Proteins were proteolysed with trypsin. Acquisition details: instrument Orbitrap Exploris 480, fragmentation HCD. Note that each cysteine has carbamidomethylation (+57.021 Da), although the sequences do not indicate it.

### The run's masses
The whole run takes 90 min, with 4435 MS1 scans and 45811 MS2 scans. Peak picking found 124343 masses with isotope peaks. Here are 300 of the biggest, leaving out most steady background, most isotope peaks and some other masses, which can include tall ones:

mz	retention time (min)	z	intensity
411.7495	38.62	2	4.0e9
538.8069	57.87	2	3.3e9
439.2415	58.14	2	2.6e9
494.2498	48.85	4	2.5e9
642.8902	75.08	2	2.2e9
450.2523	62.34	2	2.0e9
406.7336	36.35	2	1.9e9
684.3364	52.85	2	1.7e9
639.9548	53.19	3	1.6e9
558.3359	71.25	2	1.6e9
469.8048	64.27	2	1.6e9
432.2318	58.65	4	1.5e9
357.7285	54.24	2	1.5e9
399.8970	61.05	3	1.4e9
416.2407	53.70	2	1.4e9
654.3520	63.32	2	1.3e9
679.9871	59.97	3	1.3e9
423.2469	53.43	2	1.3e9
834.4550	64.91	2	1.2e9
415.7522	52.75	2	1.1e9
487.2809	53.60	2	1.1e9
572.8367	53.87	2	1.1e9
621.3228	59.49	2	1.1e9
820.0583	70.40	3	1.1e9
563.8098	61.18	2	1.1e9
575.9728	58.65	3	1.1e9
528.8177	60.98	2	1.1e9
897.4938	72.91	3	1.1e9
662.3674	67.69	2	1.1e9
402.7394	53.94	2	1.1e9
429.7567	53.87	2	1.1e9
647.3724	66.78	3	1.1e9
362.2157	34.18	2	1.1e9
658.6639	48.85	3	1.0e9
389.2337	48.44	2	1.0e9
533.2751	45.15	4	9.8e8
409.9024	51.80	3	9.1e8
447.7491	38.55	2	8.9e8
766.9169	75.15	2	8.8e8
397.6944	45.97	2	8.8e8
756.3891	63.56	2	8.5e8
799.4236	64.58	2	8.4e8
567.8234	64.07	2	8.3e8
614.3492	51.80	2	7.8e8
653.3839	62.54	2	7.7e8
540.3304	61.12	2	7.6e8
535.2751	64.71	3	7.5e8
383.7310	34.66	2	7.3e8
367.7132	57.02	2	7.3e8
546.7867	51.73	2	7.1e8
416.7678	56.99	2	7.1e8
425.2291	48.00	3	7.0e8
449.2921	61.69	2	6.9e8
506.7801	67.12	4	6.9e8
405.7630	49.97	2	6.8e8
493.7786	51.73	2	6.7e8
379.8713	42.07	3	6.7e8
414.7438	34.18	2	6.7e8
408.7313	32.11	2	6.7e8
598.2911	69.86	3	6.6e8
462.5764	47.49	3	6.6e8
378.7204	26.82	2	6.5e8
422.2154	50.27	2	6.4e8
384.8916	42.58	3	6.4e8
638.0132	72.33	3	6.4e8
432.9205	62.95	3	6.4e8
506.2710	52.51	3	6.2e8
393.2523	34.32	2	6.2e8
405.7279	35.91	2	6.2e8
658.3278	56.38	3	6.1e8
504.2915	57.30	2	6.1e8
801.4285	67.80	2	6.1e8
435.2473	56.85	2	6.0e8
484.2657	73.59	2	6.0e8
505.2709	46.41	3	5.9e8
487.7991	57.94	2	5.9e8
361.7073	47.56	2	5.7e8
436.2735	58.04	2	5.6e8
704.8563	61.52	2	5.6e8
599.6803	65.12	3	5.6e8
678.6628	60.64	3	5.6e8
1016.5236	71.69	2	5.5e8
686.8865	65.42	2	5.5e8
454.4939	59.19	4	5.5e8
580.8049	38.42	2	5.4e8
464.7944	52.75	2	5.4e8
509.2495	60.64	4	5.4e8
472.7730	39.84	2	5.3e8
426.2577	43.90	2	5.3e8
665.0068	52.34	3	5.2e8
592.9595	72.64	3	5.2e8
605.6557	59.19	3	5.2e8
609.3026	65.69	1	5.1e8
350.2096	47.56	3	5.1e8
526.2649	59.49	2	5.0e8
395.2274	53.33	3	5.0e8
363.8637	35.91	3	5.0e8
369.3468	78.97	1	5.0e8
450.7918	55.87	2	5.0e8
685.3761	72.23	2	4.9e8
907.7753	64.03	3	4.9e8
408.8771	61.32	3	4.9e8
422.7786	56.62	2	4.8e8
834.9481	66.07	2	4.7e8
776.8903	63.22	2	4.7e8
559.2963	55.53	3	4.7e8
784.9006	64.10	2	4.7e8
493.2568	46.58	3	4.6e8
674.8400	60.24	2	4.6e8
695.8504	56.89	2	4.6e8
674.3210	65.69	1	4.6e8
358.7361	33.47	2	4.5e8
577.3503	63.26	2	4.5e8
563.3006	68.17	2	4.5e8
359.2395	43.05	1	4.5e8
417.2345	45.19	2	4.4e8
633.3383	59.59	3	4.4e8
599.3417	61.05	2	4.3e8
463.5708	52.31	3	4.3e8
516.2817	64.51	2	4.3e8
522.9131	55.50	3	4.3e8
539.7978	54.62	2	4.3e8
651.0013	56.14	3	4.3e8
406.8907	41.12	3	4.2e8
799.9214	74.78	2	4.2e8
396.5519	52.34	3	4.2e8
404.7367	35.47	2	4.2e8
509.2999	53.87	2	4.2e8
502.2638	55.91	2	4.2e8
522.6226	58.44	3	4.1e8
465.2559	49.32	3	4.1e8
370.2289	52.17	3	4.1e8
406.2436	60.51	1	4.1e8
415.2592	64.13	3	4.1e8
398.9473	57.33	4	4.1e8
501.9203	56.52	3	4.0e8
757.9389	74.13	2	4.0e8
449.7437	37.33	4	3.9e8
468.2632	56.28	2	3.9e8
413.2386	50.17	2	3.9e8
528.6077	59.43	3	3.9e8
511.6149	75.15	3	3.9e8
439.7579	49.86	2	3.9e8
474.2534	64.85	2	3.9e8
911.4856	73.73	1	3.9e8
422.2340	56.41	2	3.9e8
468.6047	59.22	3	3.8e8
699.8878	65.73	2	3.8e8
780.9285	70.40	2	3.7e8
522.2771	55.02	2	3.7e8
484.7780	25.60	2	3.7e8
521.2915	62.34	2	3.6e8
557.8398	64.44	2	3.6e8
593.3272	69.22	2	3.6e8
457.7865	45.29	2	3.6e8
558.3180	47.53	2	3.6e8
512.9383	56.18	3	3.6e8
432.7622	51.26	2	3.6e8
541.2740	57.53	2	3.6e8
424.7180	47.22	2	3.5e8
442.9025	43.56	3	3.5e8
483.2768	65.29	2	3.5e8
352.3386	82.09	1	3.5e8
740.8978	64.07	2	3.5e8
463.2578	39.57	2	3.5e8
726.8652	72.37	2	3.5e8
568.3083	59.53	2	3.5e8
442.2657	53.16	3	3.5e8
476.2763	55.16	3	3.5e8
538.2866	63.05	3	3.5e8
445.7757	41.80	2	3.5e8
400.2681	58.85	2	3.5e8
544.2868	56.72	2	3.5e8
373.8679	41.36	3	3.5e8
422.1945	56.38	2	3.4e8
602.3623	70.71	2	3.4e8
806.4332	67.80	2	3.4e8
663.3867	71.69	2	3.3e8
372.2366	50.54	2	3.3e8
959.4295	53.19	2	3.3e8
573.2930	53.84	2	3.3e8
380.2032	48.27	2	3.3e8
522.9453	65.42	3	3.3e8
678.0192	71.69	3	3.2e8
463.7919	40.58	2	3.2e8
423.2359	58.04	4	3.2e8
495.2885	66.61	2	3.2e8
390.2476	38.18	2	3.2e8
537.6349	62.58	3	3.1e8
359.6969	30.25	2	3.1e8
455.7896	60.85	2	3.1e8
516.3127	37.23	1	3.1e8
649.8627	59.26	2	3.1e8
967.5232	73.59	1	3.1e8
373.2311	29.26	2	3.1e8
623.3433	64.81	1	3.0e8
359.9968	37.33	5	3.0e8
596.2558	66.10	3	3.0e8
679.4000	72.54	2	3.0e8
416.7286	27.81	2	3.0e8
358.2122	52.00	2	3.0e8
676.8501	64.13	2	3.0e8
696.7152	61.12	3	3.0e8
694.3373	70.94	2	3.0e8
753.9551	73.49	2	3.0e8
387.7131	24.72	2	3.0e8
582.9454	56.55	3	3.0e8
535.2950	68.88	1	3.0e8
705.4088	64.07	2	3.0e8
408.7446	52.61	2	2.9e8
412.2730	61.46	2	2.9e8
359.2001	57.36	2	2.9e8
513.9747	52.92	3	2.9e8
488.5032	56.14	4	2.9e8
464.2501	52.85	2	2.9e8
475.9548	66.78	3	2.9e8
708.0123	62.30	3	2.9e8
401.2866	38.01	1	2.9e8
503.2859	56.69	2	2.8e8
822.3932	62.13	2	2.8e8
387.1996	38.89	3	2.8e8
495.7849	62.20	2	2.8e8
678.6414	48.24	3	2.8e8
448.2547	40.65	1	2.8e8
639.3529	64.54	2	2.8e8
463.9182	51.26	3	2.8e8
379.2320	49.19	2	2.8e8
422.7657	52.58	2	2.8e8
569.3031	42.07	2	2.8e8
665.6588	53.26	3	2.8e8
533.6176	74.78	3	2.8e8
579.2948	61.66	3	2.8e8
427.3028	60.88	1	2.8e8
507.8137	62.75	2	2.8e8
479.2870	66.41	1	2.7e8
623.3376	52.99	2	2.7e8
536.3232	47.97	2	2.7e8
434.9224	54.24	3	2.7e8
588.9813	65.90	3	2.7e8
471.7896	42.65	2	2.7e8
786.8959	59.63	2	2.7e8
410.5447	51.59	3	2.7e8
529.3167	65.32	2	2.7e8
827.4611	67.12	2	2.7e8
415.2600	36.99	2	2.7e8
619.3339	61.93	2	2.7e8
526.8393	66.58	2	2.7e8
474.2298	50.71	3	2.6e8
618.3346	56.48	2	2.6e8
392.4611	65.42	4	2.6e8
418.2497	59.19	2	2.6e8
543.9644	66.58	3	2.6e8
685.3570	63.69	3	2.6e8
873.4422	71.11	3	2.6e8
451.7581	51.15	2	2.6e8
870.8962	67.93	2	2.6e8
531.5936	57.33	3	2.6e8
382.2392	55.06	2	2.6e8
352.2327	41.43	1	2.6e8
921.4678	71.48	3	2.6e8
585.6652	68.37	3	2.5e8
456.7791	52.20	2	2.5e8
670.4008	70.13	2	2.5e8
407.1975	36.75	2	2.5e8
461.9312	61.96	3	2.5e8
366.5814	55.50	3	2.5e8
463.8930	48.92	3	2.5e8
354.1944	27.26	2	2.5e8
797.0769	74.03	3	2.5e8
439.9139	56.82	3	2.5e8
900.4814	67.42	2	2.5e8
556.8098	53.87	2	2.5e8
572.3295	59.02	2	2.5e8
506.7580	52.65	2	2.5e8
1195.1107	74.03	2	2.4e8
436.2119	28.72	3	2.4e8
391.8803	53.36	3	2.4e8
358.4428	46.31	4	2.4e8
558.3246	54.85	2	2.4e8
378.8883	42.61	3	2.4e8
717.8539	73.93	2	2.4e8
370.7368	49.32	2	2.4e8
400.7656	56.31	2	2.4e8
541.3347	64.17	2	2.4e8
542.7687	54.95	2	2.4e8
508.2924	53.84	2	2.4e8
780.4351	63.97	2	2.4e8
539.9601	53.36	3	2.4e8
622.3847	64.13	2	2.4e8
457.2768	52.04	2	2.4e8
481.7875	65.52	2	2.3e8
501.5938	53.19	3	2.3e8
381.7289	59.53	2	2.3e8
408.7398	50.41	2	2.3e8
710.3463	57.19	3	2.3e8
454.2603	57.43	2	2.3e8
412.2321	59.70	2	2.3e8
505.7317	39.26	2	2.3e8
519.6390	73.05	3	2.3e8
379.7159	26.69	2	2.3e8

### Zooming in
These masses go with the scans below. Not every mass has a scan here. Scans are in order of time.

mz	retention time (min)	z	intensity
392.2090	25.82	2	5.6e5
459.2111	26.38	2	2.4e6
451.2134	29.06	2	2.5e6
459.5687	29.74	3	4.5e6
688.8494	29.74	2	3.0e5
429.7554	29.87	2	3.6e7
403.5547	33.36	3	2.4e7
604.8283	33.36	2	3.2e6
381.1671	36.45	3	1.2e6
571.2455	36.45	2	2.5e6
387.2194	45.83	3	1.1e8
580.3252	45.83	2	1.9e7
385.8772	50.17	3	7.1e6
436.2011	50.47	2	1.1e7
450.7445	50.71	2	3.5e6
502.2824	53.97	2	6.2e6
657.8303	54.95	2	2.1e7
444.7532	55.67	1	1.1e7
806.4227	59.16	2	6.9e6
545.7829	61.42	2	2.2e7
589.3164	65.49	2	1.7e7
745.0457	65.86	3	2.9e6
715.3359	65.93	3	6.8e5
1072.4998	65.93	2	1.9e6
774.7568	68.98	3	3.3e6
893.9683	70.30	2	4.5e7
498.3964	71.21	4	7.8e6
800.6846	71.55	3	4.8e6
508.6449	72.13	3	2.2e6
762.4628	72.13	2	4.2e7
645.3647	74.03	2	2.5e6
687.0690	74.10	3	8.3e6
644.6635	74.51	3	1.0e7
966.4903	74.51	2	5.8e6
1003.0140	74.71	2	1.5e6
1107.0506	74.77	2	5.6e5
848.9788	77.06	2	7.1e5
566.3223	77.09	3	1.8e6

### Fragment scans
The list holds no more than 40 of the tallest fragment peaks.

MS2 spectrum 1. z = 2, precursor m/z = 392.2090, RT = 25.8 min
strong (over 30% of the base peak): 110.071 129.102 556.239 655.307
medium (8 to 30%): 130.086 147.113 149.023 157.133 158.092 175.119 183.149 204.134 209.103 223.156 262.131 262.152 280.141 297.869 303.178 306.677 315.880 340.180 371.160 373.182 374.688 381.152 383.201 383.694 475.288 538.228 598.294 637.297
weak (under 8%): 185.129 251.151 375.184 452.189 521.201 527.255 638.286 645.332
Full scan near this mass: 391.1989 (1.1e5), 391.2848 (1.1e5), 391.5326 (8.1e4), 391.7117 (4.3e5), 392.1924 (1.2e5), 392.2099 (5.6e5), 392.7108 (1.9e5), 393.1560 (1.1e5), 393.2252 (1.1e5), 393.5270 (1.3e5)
Identified fragments: 110.071 imm. H; 129.102 y1-H2O; 130.086 y1-NH3; 147.113 y1; 204.134 y2; 306.677 y6++; 383.201 prec-H2O++; 383.694 prec-NH3++; 475.288 y5
Sequence: NGHTGIGK
Match probability: 0.99

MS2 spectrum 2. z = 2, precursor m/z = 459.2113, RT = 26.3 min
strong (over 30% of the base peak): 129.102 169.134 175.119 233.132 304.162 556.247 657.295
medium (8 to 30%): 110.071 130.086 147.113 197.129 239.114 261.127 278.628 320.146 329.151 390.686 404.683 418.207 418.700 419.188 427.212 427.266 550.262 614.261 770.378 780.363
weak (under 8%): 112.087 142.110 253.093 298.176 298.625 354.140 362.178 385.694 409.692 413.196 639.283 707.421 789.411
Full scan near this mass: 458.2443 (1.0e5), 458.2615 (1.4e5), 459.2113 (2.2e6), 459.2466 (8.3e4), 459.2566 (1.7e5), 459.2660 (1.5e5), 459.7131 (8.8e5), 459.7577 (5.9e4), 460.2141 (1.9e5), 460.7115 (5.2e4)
Identified fragments: 110.071 imm. H; 112.087 imm. R-NH3; 175.119 y1; 197.129 b2-CH4SO; 233.132 a2; 239.114 int(TH); 253.093 int(HD); 261.127 b2; 278.628 y4++; 298.176 b3-CH4SO; 304.162 y2; 320.146 y5-H2O++; 329.151 y5++; 354.140 int(THD); 362.178 b3; 385.694 y6++; 419.188 y3; 427.212 prec-CH4SO++; 550.262 b5-CH4SO; 556.247 y4; 614.261 b5; 639.283 y5-H2O; 657.295 y5; 770.378 y6
Sequence: M(ox)LTHDER
Match probability: 0.99

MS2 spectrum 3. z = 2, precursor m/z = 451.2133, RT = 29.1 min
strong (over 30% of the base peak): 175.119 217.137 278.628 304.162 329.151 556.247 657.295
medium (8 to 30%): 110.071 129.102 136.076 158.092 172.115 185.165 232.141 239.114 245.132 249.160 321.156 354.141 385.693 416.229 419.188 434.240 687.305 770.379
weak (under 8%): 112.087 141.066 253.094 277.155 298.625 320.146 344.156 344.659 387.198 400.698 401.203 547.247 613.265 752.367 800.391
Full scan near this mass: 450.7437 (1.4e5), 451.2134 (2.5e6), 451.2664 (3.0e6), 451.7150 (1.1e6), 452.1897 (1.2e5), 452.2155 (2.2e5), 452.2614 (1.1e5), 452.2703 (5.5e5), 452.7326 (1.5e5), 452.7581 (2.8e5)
Relative to scan 2, this peptide measures about 16.00 Da lighter. The peaks in common include that scan's y2, y3, y4, y4++, y5, y5++, y6 and y6++. Shifted by that mass: that scan's b2 to 245.132.
Identified fragments: 110.071 imm. H; 112.087 imm. R-NH3; 158.092 y1-NH3; 175.119 y1; 217.137 a2; 239.114 int(TH); 245.132 b2; 253.094 int(HD); 278.628 y4++; 304.162 y2; 320.146 y5-H2O++; 329.151 y5++; 354.141 int(THD); 385.693 y6++; 419.188 y3; 556.247 y4; 657.295 y5; 752.367 y6-H2O; 770.379 y6
Sequence: MLTHDER
Match probability: 0.99

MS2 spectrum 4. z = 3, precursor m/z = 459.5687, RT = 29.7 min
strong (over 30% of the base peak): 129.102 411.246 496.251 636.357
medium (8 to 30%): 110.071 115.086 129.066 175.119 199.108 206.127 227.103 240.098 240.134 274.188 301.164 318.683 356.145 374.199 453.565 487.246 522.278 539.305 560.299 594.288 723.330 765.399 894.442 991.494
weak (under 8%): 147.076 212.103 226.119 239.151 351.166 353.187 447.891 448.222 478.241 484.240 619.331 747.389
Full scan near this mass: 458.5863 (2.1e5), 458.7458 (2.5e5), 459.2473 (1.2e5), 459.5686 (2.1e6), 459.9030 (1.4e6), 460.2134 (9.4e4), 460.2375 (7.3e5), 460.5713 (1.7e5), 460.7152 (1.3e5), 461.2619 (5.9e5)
Identified fragments: 110.071 imm. H; 175.119 y1; 199.108 int(PE-CO); 206.127 y3++; 226.119 int(PQ); 227.103 int(PE); 240.098 b2-H2O; 274.188 y2; 318.683 y5++; 356.145 int(PEE); 374.199 y6-H2O++; 411.246 y3; 453.565 prec-H2O+++; 484.240 int(KPEE); 487.246 y8-H2O++; 496.251 y8++; 522.278 y4-NH3; 539.305 y4; 560.299 y9++; 594.288 b5-H2O; 619.331 y5-NH3; 636.357 y5; 723.330 b6-H2O; 747.389 y6-H2O; 765.399 y6; 894.442 y7; 991.494 y8
Sequence: EQKPEEPQHVR
Match probability: 0.99

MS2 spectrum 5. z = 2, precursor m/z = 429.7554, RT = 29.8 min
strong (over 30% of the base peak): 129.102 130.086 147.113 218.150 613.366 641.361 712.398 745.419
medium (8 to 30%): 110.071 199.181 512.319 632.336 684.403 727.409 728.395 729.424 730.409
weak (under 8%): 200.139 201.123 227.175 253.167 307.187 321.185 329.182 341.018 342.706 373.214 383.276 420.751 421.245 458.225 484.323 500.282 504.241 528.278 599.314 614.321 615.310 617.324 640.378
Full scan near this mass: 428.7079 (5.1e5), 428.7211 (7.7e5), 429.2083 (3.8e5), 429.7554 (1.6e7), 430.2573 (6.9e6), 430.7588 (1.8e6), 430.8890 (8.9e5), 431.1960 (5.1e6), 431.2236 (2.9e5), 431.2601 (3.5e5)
Identified fragments: 129.102 y1-H2O; 130.086 y1-NH3; 147.113 y1; 199.181 a2; 200.139 y2-H2O; 201.123 y2-NH3; 218.150 y2; 227.175 b2; 321.185 b5++; 329.182 y3-H2O; 373.214 y6++; 383.276 b3; 420.751 prec-H2O++; 421.245 prec-NH3++; 458.225 y4-H2O; 484.323 a4; 512.319 b4; 528.278 int(LREE); 613.366 a5; 614.321 y5-H2O; 615.310 y5-NH3; 632.336 y5; 641.361 b5; 684.403 a6; 712.398 b6; 727.409 y6-H2O; 728.395 y6-NH3; 745.419 y6
Sequence: ILREEAK
Match probability: 0.75
Next best: LLREEAK 0.20
The I/L forms fit the peaks equally well.

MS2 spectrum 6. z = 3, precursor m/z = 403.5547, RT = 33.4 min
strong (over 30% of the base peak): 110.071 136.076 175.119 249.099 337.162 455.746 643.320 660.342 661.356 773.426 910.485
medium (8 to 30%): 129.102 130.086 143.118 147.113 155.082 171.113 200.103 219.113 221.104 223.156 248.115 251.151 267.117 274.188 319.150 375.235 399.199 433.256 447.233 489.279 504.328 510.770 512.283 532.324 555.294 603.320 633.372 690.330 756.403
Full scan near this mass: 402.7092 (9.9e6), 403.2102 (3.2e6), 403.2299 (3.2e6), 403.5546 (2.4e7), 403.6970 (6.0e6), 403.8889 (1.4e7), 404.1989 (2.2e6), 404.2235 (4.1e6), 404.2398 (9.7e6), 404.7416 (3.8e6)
Identified fragments: 110.071 imm. H; 143.118 a2; 171.113 b2; 175.119 y1; 200.103 int(AQ); 223.156 int(HL-CO); 251.151 int(HL); 274.188 y2; 337.162 int(AQH); 375.235 y3; 399.199 int(LGNN); 447.233 y8-NH3++; 455.746 y8++; 489.279 y4; 510.770 y9-H2O++; 555.294 y10++; 603.320 y5; 643.320 y6-NH3; 660.342 y6; 756.403 y7-NH3; 773.426 y7; 910.485 y8
Sequence: VAQHLGNNTVR
Match probability: 0.99

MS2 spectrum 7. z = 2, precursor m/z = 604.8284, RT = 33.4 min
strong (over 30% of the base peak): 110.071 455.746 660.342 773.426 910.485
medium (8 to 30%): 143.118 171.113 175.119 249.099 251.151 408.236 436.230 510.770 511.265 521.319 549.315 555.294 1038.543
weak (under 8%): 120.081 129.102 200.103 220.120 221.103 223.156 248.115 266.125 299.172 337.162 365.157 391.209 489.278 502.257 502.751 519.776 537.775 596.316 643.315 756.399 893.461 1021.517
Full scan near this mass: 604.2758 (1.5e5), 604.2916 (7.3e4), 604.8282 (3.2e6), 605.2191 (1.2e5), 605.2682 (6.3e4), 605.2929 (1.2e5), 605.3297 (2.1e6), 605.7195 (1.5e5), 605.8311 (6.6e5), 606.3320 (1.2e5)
The same neutral mass as scan 6, in a different charge state and at about the same time. The peaks in common include scan 6's b2, y1, y4, y6, y7, y8, y8++ and y10++.
Identified fragments: 110.071 imm. H; 143.118 a2; 171.113 b2; 175.119 y1; 200.103 int(AQ); 223.156 int(HL-CO); 251.151 int(HL); 266.125 int(QH); 299.172 b3; 337.162 int(AQH); 408.236 a4; 436.230 b4; 455.746 y8++; 489.278 y4; 510.770 y9-H2O++; 511.265 y9-NH3++; 519.776 y9++; 521.319 a5; 549.315 b5; 555.294 y10++; 596.316 prec-NH3++; 643.315 y6-NH3; 660.342 y6; 756.399 y7-NH3; 773.426 y7; 893.461 y8-NH3; 910.485 y8; 1021.517 y9-NH3; 1038.543 y9
Sequence: VAQHLGNNTVR
Match probability: 0.99

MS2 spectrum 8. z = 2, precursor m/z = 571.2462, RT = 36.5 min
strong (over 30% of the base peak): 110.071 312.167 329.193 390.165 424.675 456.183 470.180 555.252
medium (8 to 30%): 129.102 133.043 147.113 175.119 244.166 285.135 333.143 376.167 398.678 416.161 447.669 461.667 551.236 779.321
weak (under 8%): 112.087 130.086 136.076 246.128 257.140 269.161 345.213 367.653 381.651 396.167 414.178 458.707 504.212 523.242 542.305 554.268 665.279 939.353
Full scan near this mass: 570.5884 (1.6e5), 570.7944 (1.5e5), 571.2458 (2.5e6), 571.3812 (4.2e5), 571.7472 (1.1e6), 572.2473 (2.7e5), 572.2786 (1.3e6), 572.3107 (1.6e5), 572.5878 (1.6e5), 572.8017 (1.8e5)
Identified fragments: 110.071 imm. H; 133.043 imm. C(cam); 257.140 a2; 285.135 b2; 333.143 b5++; 381.651 b6-NH3++; 390.165 b6++; 396.167 b3-H2O; 414.178 b3; 461.667 b7-NH3++; 470.180 b7++; 523.242 a4; 551.236 b4; 665.279 b5; 779.321 b6; 939.353 b7
Sequence: HFEHNNCLA
Match probability: 0.98

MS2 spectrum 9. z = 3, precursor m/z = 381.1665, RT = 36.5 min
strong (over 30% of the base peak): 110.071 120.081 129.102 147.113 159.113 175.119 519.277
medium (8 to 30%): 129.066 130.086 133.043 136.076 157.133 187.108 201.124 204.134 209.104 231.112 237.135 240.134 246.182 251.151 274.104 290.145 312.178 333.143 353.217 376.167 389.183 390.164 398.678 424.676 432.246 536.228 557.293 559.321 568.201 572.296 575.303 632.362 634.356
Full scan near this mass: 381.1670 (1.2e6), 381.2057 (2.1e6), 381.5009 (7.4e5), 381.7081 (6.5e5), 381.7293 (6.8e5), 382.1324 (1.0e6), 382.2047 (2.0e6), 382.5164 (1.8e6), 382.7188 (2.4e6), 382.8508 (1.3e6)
Identified fragments: 110.071 imm. H; 120.081 imm. F; 133.043 imm. C(cam); 333.143 b5++; 390.164 b6++
Sequence: HFEHNNCLA
Match probability: 0.30

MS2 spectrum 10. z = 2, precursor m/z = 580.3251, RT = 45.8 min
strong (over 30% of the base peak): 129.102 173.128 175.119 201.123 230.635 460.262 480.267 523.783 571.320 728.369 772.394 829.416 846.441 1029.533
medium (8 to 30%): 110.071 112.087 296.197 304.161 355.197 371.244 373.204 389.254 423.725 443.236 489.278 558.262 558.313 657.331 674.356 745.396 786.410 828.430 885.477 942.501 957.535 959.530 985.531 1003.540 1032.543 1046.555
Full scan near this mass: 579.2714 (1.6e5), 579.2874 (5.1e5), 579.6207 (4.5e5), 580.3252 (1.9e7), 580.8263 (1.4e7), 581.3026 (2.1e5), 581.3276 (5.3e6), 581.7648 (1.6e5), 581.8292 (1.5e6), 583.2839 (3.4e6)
Identified fragments: 112.087 imm. R-NH3; 173.128 a2; 175.119 y1; 201.123 b2; 296.197 b3-H2O; 304.161 y2; 373.204 y6++; 423.725 y7++; 443.236 y3-NH3; 460.262 y3; 480.267 y8++; 523.783 y9++; 558.262 y4-NH3; 571.320 prec-H2O++; 657.331 y5-NH3; 674.356 y5; 728.369 y6-NH3; 745.396 y6; 828.430 y7-H2O; 829.416 y7-NH3; 846.441 y7; 942.501 y8-NH3; 957.535 a9; 959.530 y8; 985.531 b9; 1029.533 y9-NH3; 1046.555 y9
Sequence: ISITAVDRER
Match probability: 0.99
Probable co-eluting peptide: KFIPADGGISR, charge 2, m/z 580.82; its peaks: 389.254 b3; 489.278 y5; 772.394 y8; 786.410 b8; 885.477 y9; 1032.543 y10

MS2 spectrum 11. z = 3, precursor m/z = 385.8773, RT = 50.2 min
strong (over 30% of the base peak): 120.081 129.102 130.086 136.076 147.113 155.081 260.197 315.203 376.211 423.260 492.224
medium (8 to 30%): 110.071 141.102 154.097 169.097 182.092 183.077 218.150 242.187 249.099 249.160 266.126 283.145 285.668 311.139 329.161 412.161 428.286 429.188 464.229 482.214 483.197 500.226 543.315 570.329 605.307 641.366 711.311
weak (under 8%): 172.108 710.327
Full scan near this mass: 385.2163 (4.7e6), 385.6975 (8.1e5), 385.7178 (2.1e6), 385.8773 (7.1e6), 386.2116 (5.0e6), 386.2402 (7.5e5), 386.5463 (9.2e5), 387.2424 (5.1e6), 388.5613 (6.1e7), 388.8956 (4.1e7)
Identified fragments: 110.071 imm. H; 129.102 y1-H2O; 130.086 y1-NH3; 136.076 imm. Y; 141.102 int(PA-CO); 147.113 y1; 169.097 int(PA); 218.150 y2; 249.099 b2-NH3; 266.126 b2; 315.203 y3; 412.161 b3-NH3; 428.286 y4; 429.188 b3; 482.214 b4-H2O; 483.197 b4-NH3; 500.226 b4; 543.315 y5; 710.327 b6-H2O; 711.311 b6-NH3
Sequence: QHYALDLPAK
Match probability: 0.99

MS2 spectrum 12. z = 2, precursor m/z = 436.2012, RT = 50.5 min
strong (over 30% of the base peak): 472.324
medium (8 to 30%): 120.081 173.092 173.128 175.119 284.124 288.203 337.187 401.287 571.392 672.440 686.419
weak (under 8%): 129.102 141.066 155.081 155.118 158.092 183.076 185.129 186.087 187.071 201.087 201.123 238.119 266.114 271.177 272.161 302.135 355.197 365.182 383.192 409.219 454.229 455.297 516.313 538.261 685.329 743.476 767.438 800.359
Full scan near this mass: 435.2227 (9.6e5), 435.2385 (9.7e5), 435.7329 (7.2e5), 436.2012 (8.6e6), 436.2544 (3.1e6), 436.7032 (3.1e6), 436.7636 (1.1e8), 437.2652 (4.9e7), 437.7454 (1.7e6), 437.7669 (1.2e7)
Identified fragments: 120.081 imm. F; 158.092 y1-NH3; 175.119 y1; 187.071 b2; 409.219 y3; 538.261 y4; 685.329 y5; 800.359 y6
Sequence: ADFEFSR
Match probability: 0.90

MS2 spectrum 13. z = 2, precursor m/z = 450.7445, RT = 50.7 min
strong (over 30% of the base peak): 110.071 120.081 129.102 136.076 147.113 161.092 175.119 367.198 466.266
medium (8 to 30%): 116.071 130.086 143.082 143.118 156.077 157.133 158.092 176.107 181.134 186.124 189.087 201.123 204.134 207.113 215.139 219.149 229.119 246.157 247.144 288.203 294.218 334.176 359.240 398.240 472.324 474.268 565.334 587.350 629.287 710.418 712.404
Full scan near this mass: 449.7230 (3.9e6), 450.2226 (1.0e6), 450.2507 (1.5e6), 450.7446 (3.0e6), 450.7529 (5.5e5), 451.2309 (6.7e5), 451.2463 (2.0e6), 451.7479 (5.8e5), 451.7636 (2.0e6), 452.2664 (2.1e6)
Identified fragments: 120.081 imm. F; 129.102 y1-H2O; 130.086 y1-NH3; 136.076 imm. Y; 147.113 y1; 161.092 a2; 186.124 y2-H2O; 189.087 b2; 204.134 y2; 219.149 int(FV-CO); 247.144 int(FV); 334.176 int(SFV); 367.198 y3; 466.266 y4; 565.334 y5; 712.404 y6
Sequence: TSFVVYGK
Match probability: 0.98

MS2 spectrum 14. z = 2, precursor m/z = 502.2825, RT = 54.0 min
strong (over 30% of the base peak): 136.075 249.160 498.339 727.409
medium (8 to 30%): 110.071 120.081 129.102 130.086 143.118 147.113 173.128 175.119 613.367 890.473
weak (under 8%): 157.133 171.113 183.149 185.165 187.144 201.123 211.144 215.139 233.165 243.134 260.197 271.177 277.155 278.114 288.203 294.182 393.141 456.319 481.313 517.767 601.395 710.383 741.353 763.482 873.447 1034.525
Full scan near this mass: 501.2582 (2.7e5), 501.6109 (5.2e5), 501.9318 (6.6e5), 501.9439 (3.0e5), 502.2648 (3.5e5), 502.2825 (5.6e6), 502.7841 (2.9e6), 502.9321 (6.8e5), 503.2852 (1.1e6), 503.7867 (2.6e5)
Identified fragments: 136.075 imm. Y; 175.119 y1; 183.149 int(PI-CO); 211.144 int(PI); 249.160 a2; 271.177 y2-NH3; 277.155 b2; 278.114 int(YN); 288.203 y2; 393.141 int(YND); 481.313 y4-NH3; 498.339 y4; 613.367 y5; 710.383 y6-NH3; 727.409 y6; 873.447 y7-NH3; 890.473 y7
Sequence: LYNDPILR
Match probability: 0.99

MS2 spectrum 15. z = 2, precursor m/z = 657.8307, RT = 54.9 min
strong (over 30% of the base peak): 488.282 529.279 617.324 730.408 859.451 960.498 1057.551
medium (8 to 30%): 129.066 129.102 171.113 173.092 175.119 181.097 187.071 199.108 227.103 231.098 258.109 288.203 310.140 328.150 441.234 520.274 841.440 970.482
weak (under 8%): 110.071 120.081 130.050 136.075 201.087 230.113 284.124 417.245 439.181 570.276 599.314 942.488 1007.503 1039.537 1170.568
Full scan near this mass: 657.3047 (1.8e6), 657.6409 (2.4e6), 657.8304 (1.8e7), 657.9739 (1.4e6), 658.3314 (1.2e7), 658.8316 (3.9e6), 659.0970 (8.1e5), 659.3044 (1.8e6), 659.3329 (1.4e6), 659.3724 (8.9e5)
Identified fragments: 129.066 b2; 171.113 int(PT-CO); 173.092 int(EA-CO); 175.119 y1; 181.097 int(PT-H2O); 187.071 int(GE); 199.108 int(PT); 201.087 int(EA); 227.103 int(EP); 230.113 a3; 231.098 int(TE); 258.109 b3; 284.124 int(GEP); 288.203 y2; 310.140 int(EPT-H2O); 328.150 int(EPT); 417.245 y3; 441.234 int(PTEL); 488.282 y4; 520.274 y9-H2O++; 529.279 y9++; 570.276 int(PTELE); 599.314 y5-H2O; 617.324 y5; 730.408 y6; 841.440 y7-H2O; 859.451 y7; 942.488 y8-H2O; 960.498 y8; 1039.537 y9-H2O; 1057.551 y9
Sequence: AGEPTELEAELR
Match probability: 0.99

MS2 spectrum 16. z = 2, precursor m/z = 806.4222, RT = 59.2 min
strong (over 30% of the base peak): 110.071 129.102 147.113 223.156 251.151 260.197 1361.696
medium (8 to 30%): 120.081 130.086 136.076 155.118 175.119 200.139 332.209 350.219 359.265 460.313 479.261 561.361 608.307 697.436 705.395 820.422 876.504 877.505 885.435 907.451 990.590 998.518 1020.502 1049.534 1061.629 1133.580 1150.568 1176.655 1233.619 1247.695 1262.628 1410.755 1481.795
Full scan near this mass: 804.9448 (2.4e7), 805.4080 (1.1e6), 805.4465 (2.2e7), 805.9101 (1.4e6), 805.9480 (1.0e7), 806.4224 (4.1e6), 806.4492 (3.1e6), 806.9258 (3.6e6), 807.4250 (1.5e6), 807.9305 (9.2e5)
Identified fragments: 110.071 imm. H; 129.102 y1-H2O; 130.086 y1-NH3; 147.113 y1; 223.156 a2; 251.151 b2; 260.197 y2; 332.209 b3-H2O; 350.219 b3; 359.265 y3; 460.313 y4; 479.261 b4; 705.395 y6; 820.422 y7; 907.451 b8; 1020.502 y9; 1133.580 y10; 1262.628 y11; 1361.696 y12
Sequence: HIVEIAEDMNTVIK
Match probability: 0.99

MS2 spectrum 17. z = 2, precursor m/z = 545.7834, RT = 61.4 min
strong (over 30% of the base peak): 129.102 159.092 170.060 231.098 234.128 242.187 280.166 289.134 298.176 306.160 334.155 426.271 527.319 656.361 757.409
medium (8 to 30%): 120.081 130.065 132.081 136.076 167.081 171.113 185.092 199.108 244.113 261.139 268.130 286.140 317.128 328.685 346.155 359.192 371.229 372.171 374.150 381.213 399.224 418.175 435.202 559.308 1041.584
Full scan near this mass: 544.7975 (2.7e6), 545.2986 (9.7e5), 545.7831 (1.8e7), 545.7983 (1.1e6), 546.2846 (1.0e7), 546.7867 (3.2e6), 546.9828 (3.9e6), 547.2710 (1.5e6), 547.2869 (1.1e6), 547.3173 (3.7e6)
Identified fragments: 120.081 imm. F; 159.092 imm. W; 167.081 int(PS-H2O); 171.113 int(TP-CO); 185.092 int(PS); 199.108 int(TP); 231.098 y2; 242.187 int(LK); 268.130 int(TPS-H2O); 280.166 int(PSL-H2O); 286.140 int(TPS); 298.176 int(PSL); 306.160 a2; 328.685 y6++; 334.155 b2; 359.192 y3; 399.224 int(TPSL); 426.271 int(PSLK); 435.202 b3; 559.308 y5; 656.361 y6; 757.409 y7
Sequence: WFTPSLKPD
Match probability: 0.99

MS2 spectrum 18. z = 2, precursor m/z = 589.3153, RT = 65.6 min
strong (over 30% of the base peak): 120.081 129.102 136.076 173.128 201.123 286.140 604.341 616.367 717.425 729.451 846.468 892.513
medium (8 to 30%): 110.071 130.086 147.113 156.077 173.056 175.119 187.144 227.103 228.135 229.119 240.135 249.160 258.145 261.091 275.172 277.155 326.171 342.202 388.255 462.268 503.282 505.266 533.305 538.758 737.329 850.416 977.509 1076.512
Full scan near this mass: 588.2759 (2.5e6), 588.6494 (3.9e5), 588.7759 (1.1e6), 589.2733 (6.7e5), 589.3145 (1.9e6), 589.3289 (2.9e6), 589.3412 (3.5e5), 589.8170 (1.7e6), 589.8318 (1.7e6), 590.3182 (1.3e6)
Identified fragments: 173.128 a2; 175.119 y1; 201.123 b2; 462.268 y4; 533.305 y5; 604.341 y6; 717.425 y7; 846.468 y8; 977.509 y9
Sequence: SLMELAASISR
Match probability: 0.99

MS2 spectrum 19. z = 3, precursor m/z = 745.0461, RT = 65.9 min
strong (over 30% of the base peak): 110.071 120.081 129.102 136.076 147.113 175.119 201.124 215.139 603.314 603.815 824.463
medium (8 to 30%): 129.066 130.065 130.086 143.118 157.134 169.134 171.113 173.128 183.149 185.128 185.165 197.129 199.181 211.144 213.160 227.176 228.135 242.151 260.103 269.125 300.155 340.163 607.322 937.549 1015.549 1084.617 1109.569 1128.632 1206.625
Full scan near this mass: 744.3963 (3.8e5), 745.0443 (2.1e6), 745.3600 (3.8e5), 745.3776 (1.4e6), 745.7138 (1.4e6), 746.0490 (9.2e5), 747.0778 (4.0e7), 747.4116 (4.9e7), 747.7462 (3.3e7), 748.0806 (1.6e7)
Identified fragments: 110.071 imm. H; 120.081 imm. F; 129.066 b2; 129.102 y1-H2O; 130.086 y1-NH3; 147.113 y1; 201.124 y2-NH3; 242.151 int(IGA); 269.125 b4-H2O; 340.163 b5-H2O; 824.463 y8; 937.549 y9; 1084.617 y10
Sequence: AGGTAMLSETTEFIGAEHVLAK
Match probability: 0.90

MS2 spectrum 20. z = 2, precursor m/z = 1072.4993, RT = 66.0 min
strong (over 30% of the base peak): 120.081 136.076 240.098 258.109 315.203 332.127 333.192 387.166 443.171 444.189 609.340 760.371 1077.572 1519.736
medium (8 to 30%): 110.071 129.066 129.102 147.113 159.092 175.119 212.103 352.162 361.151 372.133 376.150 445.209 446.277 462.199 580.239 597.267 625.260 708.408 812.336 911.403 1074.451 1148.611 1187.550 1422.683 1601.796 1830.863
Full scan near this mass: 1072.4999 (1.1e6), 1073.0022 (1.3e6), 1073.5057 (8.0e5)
Identified fragments: 120.081 imm. F; 129.102 y1-H2O; 136.076 imm. Y; 147.113 y1; 159.092 imm. W; 212.103 int(PGG); 240.098 b2-H2O; 258.109 b2; 333.192 y2; 372.133 int(PGGC); 387.166 b3-H2O; 443.171 int(PGGCA); 444.189 b4-H2O; 446.277 y3; 462.199 b4; 597.267 a5; 609.340 y4; 625.260 b5; 708.408 y5; 760.371 y14++; 1077.572 y9; 1148.611 y10; 1422.683 y13; 1519.736 y14
Sequence: EQFGYPGGCAPSNAVYLWK
Match probability: 0.99

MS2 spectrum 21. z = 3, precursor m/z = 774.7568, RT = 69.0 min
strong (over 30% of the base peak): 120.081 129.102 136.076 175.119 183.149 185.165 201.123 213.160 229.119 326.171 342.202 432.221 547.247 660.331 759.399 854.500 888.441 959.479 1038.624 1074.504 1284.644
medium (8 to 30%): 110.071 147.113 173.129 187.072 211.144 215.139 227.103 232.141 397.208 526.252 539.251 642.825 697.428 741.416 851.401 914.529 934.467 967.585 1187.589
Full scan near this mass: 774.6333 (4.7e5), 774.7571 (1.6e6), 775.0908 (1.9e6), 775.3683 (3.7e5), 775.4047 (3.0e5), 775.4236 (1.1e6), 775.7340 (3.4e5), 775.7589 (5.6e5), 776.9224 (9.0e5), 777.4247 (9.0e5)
Identified fragments: 175.119 y1; 183.149 int(PL-CO); 185.165 a2; 187.072 int(DA); 201.123 int(VE-CO); 211.144 int(PL); 213.160 b2; 229.119 int(VE); 232.141 y2; 326.171 int(PLD); 342.202 b3; 397.208 int(APLD); 432.221 y4; 526.252 int(PLDAE); 547.247 y5; 642.825 y12++; 660.331 y6; 741.416 b7; 759.399 y7; 854.500 b8; 888.441 y8; 959.479 y9; 967.585 b9; 1038.624 b10; 1074.504 y10; 1187.589 y11; 1284.644 y12
Sequence: IVEVGKDIIAPLDAEVIDAEGR
Match probability: 0.99

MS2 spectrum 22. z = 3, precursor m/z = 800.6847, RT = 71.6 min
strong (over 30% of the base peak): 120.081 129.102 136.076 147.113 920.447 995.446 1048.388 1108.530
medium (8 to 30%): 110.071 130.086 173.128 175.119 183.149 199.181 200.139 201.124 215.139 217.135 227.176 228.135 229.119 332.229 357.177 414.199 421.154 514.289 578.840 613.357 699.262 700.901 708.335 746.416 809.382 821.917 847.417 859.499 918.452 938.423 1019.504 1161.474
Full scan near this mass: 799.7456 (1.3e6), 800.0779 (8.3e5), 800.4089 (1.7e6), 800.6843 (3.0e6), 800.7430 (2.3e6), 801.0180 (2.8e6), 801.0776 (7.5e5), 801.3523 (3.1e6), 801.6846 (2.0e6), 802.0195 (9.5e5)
Identified fragments: 120.081 imm. F; 129.102 y1-H2O; 130.086 y1-NH3; 136.076 imm. Y; 147.113 y1; 201.124 int(DL-CO); 229.119 int(DL); 332.229 y3; 421.154 b3; 699.262 b5; 708.335 y6; 809.382 y7; 938.423 y8; 995.446 y9; 1048.388 b8; 1108.530 y10; 1161.474 b9
Sequence: CPYMFFSDLMIGETTCDGKK
Match probability: 0.99

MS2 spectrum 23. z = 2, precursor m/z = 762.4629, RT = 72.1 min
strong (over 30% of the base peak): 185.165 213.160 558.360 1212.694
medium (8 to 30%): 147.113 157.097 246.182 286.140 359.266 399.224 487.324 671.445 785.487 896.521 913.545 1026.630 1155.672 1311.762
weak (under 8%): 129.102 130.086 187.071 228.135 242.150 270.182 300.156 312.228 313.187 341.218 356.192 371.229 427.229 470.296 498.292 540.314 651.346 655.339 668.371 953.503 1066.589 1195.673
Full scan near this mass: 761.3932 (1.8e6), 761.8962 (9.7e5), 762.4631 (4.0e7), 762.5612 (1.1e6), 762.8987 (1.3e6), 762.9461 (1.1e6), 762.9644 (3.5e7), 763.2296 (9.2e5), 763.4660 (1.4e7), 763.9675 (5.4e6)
Identified fragments: 129.102 y1-H2O; 130.086 y1-NH3; 147.113 y1; 157.097 int(VG); 185.165 a2; 187.071 int(GE); 213.160 b2; 228.135 int(NI); 242.150 int(LQ); 246.182 y2; 270.182 int(LVG); 286.140 int(VGE); 300.156 int(GEL); 312.228 b3; 313.187 int(IAQ); 341.218 int(QLV); 356.192 int(LQN); 359.266 y3; 399.224 int(LVGE); 427.229 int(QNIA); 470.296 y4-NH3; 487.324 y4; 498.292 b5; 558.360 y5; 671.445 y6; 785.487 y7; 896.521 y8-NH3; 913.545 y8; 1026.630 y9; 1155.672 y10; 1195.673 y11-NH3; 1212.694 y11; 1311.762 y12
Sequence: VLVGELQNIAQLVK
Match probability: 0.99

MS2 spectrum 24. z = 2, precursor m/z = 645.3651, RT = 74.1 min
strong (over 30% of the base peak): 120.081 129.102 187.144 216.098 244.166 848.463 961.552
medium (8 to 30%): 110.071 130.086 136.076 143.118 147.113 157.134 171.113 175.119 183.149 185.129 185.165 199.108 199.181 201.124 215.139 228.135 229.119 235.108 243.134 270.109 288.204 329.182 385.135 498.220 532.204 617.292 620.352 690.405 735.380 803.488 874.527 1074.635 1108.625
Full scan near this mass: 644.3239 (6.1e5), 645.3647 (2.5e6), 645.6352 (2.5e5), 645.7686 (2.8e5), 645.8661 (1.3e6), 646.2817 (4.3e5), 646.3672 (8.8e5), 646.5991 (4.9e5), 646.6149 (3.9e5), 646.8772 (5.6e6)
Identified fragments: 120.081 imm. F; 175.119 y1; 216.098 b2; 329.182 b3; 620.352 y5; 735.380 y6; 848.463 y7; 961.552 y8; 1074.635 y9
Sequence: TNLILDIFANR
Match probability: 0.99

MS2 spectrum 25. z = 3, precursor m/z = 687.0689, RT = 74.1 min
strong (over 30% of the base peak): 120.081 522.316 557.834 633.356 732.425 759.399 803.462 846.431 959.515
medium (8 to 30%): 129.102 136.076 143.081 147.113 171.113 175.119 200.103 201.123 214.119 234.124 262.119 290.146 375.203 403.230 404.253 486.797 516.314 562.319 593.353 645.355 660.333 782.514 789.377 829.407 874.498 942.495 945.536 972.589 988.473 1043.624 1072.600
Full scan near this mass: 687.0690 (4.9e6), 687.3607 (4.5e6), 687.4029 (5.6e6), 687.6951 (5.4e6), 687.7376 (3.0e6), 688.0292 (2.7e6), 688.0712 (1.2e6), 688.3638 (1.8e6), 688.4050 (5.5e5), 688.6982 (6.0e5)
Identified fragments: 120.081 imm. F; 129.102 y1-H2O; 143.081 int(AA); 147.113 y1; 171.113 int(LG); 200.103 int(GAA); 201.123 int(SI); 214.119 int(AAA); 234.124 a2; 262.119 b2; 375.203 b3; 404.253 y4; 486.797 b9++; 522.316 b10++; 557.834 b11++; 562.319 y6; 593.353 b12++; 633.356 y7; 732.425 y8; 803.462 y9; 874.498 y10; 945.536 y11; 972.589 b9; 1043.624 b10
Sequence: NFLKVSILGAAAAAVASASAVK
Match probability: 0.99

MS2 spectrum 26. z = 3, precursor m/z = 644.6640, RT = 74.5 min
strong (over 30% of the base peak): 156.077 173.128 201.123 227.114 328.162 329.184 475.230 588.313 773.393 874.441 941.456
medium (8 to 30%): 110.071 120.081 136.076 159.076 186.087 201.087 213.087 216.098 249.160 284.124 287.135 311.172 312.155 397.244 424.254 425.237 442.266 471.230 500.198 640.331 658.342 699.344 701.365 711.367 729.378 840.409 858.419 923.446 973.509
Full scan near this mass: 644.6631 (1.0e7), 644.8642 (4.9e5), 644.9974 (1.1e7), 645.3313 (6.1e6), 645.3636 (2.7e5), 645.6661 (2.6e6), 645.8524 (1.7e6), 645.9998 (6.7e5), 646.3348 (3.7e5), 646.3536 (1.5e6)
Identified fragments: 110.071 imm. H; 120.081 imm. F; 156.077 y1; 159.076 int(TG); 173.128 int(SI-CO); 186.087 int(GQ); 201.087 int(EA); 201.123 int(SI); 216.098 b2; 227.114 y2; 287.135 int(TGQ); 311.172 b3-H2O; 312.155 b3-NH3; 328.162 y3; 329.184 b3; 424.254 b4-H2O; 425.237 b4-NH3; 442.266 b4; 475.230 y4; 588.313 y5; 640.331 b6-H2O; 658.342 b6; 699.344 y6-NH3; 711.367 b7-H2O; 729.378 b7; 773.393 y7; 840.409 b8-H2O; 858.419 b8; 874.441 y8; 941.456 b9-H2O; 973.509 y9
Sequence: QSIISEAETVTGQLFTAH
Match probability: 0.99

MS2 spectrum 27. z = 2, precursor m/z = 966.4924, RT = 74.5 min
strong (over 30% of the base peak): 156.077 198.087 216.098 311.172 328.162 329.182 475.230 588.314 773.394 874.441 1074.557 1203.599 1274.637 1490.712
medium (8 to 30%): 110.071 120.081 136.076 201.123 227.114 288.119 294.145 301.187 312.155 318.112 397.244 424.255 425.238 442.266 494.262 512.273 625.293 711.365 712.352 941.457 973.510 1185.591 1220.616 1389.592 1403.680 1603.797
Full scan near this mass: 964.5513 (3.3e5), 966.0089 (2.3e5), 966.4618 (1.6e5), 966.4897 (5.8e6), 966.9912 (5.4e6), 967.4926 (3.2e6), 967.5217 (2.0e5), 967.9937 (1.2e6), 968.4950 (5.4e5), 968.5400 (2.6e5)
The same neutral mass as scan 26, at another charge and at about the same time. Shared peaks include that scan's y1, y2, y3, y4, y5, y7, y8 and y9.
Identified fragments: 110.071 imm. H; 120.081 imm. F; 156.077 y1; 198.087 b2-H2O; 201.123 int(SI); 216.098 b2; 227.114 y2; 288.119 int(SEA); 301.187 a3; 311.172 b3-H2O; 312.155 b3-NH3; 328.162 y3; 329.182 b3; 424.255 b4-H2O; 425.238 b4-NH3; 442.266 b4; 475.230 y4; 512.273 b5-NH3; 588.314 y5; 711.365 b7-H2O; 712.352 b7-NH3; 773.394 y7; 874.441 y8; 941.457 b9-H2O; 973.510 y9; 1074.557 y10; 1185.591 y11-H2O; 1203.599 y11; 1274.637 y12; 1403.680 y13; 1490.712 y14; 1603.797 y15
Sequence: QSIISEAETVTGQLFTAH
Match probability: 0.99

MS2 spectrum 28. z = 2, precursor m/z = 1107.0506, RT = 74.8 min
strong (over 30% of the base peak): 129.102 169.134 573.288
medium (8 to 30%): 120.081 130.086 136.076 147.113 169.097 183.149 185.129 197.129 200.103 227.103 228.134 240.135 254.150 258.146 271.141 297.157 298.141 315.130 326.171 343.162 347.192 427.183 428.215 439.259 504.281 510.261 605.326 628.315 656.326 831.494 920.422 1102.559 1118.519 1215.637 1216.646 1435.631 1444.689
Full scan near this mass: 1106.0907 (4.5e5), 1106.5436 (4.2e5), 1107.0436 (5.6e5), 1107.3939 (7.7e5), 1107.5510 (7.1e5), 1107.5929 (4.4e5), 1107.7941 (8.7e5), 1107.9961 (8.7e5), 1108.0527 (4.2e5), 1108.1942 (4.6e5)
Identified fragments: 120.081 imm. F; 136.076 imm. Y; 185.129 b2; 428.215 b4; 656.326 b6; 920.422 y7; 1444.689 y12
Sequence: IAENIDLPIAGWEEHPVFY
Match probability: 0.70

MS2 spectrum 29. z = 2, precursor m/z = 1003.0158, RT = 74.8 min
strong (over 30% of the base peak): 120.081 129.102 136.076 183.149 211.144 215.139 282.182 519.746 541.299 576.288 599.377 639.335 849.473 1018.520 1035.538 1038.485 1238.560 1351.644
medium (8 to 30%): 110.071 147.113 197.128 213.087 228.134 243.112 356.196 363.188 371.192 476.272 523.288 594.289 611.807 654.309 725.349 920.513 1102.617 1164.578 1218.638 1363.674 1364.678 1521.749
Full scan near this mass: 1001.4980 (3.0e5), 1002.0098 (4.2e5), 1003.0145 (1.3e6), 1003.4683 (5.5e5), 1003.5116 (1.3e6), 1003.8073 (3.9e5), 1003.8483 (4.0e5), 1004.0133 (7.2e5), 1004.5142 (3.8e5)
Identified fragments: 120.081 imm. F; 129.102 y1-H2O; 147.113 y1; 215.139 a2; 228.134 int(GLG); 371.192 b4; 523.288 b6-H2O; 541.299 b6; 1238.560 y10; 1351.644 y11; 1521.749 y13
Sequence: EIAGLGILPMETEFELDK
Match probability: 0.90

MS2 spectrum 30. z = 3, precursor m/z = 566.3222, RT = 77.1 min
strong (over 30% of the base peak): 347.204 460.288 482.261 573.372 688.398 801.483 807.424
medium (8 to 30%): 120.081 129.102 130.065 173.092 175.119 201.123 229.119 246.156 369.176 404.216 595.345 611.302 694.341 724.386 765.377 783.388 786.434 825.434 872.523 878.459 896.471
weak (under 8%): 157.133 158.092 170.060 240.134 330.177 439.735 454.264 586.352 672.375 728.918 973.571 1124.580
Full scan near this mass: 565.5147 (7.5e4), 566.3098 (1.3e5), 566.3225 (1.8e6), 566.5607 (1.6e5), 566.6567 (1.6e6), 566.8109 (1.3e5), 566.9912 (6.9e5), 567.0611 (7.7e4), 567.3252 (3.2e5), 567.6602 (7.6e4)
Identified fragments: 158.092 y1-NH3; 173.092 int(TA); 175.119 y1; 201.123 int(LD-CO); 229.119 int(LD); 240.134 int(PAA); 246.156 y2; 330.177 y3-NH3; 347.204 y3; 369.176 int(PAAE); 454.264 a5; 460.288 y4; 482.261 b5; 573.372 y5; 595.345 b6; 611.302 int(PAAEIE); 688.398 y6; 724.386 b7; 801.483 y7; 807.424 b8-H2O; 825.434 b8; 872.523 y8; 878.459 b9-H2O; 896.471 b9; 973.571 y9; 1124.580 b11
Sequence: IPAAEIETALDILTAR
Match probability: 0.99

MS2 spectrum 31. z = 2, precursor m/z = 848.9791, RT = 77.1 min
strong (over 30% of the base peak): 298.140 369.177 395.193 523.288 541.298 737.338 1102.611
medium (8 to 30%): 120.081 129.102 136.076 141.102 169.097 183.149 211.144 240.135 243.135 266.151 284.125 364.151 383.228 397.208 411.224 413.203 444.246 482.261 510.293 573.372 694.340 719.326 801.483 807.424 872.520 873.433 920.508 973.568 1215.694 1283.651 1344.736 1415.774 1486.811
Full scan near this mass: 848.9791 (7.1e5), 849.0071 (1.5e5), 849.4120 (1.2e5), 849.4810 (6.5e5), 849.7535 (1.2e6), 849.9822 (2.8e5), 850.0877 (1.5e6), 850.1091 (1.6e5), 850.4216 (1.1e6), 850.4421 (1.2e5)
Same neutral mass as scan 30, at another charge and at about the same time. The peaks in common include that scan's b5, y5, y7, y8 and y9.
Identified fragments: 183.149 a2; 211.144 b2; 240.135 int(PAA); 369.177 int(PAAE); 482.261 b5; 573.372 y5; 801.483 y7; 807.424 b8-H2O; 872.520 y8; 973.568 y9; 1102.611 y10; 1215.694 y11; 1344.736 y12; 1415.774 y13; 1486.811 y14
Sequence: IPAAEIETALDILTAR
Match probability: 0.99

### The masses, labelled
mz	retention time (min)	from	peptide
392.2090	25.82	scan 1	NGHTGIGK
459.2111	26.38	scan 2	M(ox)LTHDER
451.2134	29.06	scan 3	MLTHDER
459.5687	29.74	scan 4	EQKPEEPQHVR
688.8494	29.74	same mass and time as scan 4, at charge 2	EQKPEEPQHVR
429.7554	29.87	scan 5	ILREEAK (I or L uncertain)
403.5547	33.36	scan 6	VAQHLGNNTVR
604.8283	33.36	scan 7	VAQHLGNNTVR
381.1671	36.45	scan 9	HFEHNNCLA (only a guess)
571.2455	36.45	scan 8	HFEHNNCLA
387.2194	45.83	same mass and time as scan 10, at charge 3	ISITAVDRER
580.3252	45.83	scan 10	ISITAVDRER
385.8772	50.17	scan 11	QHYALDLPAK
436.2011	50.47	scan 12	ADFEFSR
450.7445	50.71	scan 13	TSFVVYGK
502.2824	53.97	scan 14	LYNDPILR
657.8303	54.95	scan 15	AGEPTELEAELR
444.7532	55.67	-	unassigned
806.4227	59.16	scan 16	HIVEIAEDMNTVIK
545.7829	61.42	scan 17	WFTPSLKPD
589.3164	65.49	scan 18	SLMELAASISR
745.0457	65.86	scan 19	AGGTAMLSETTEFIGAEHVLAK
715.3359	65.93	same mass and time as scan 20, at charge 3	EQFGYPGGCAPSNAVYLWK
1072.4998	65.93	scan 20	EQFGYPGGCAPSNAVYLWK
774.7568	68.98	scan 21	IVEVGKDIIAPLDAEVIDAEGR
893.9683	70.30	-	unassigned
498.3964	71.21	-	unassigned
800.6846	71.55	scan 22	CPYMFFSDLMIGETTCDGKK
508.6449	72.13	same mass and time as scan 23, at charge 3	VLVGELQNIAQLVK
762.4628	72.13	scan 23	VLVGELQNIAQLVK
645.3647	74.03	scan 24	TNLILDIFANR
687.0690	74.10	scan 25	NFLKVSILGAAAAAVASASAVK
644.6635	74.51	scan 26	QSIISEAETVTGQLFTAH
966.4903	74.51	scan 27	QSIISEAETVTGQLFTAH
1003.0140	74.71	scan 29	EIAGLGILPMETEFELDK
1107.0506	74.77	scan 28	IAENIDLPIAGWEEHPVFY (uncertain)
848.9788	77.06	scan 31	IPAAEIETALDILTAR
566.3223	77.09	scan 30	IPAAEIETALDILTAR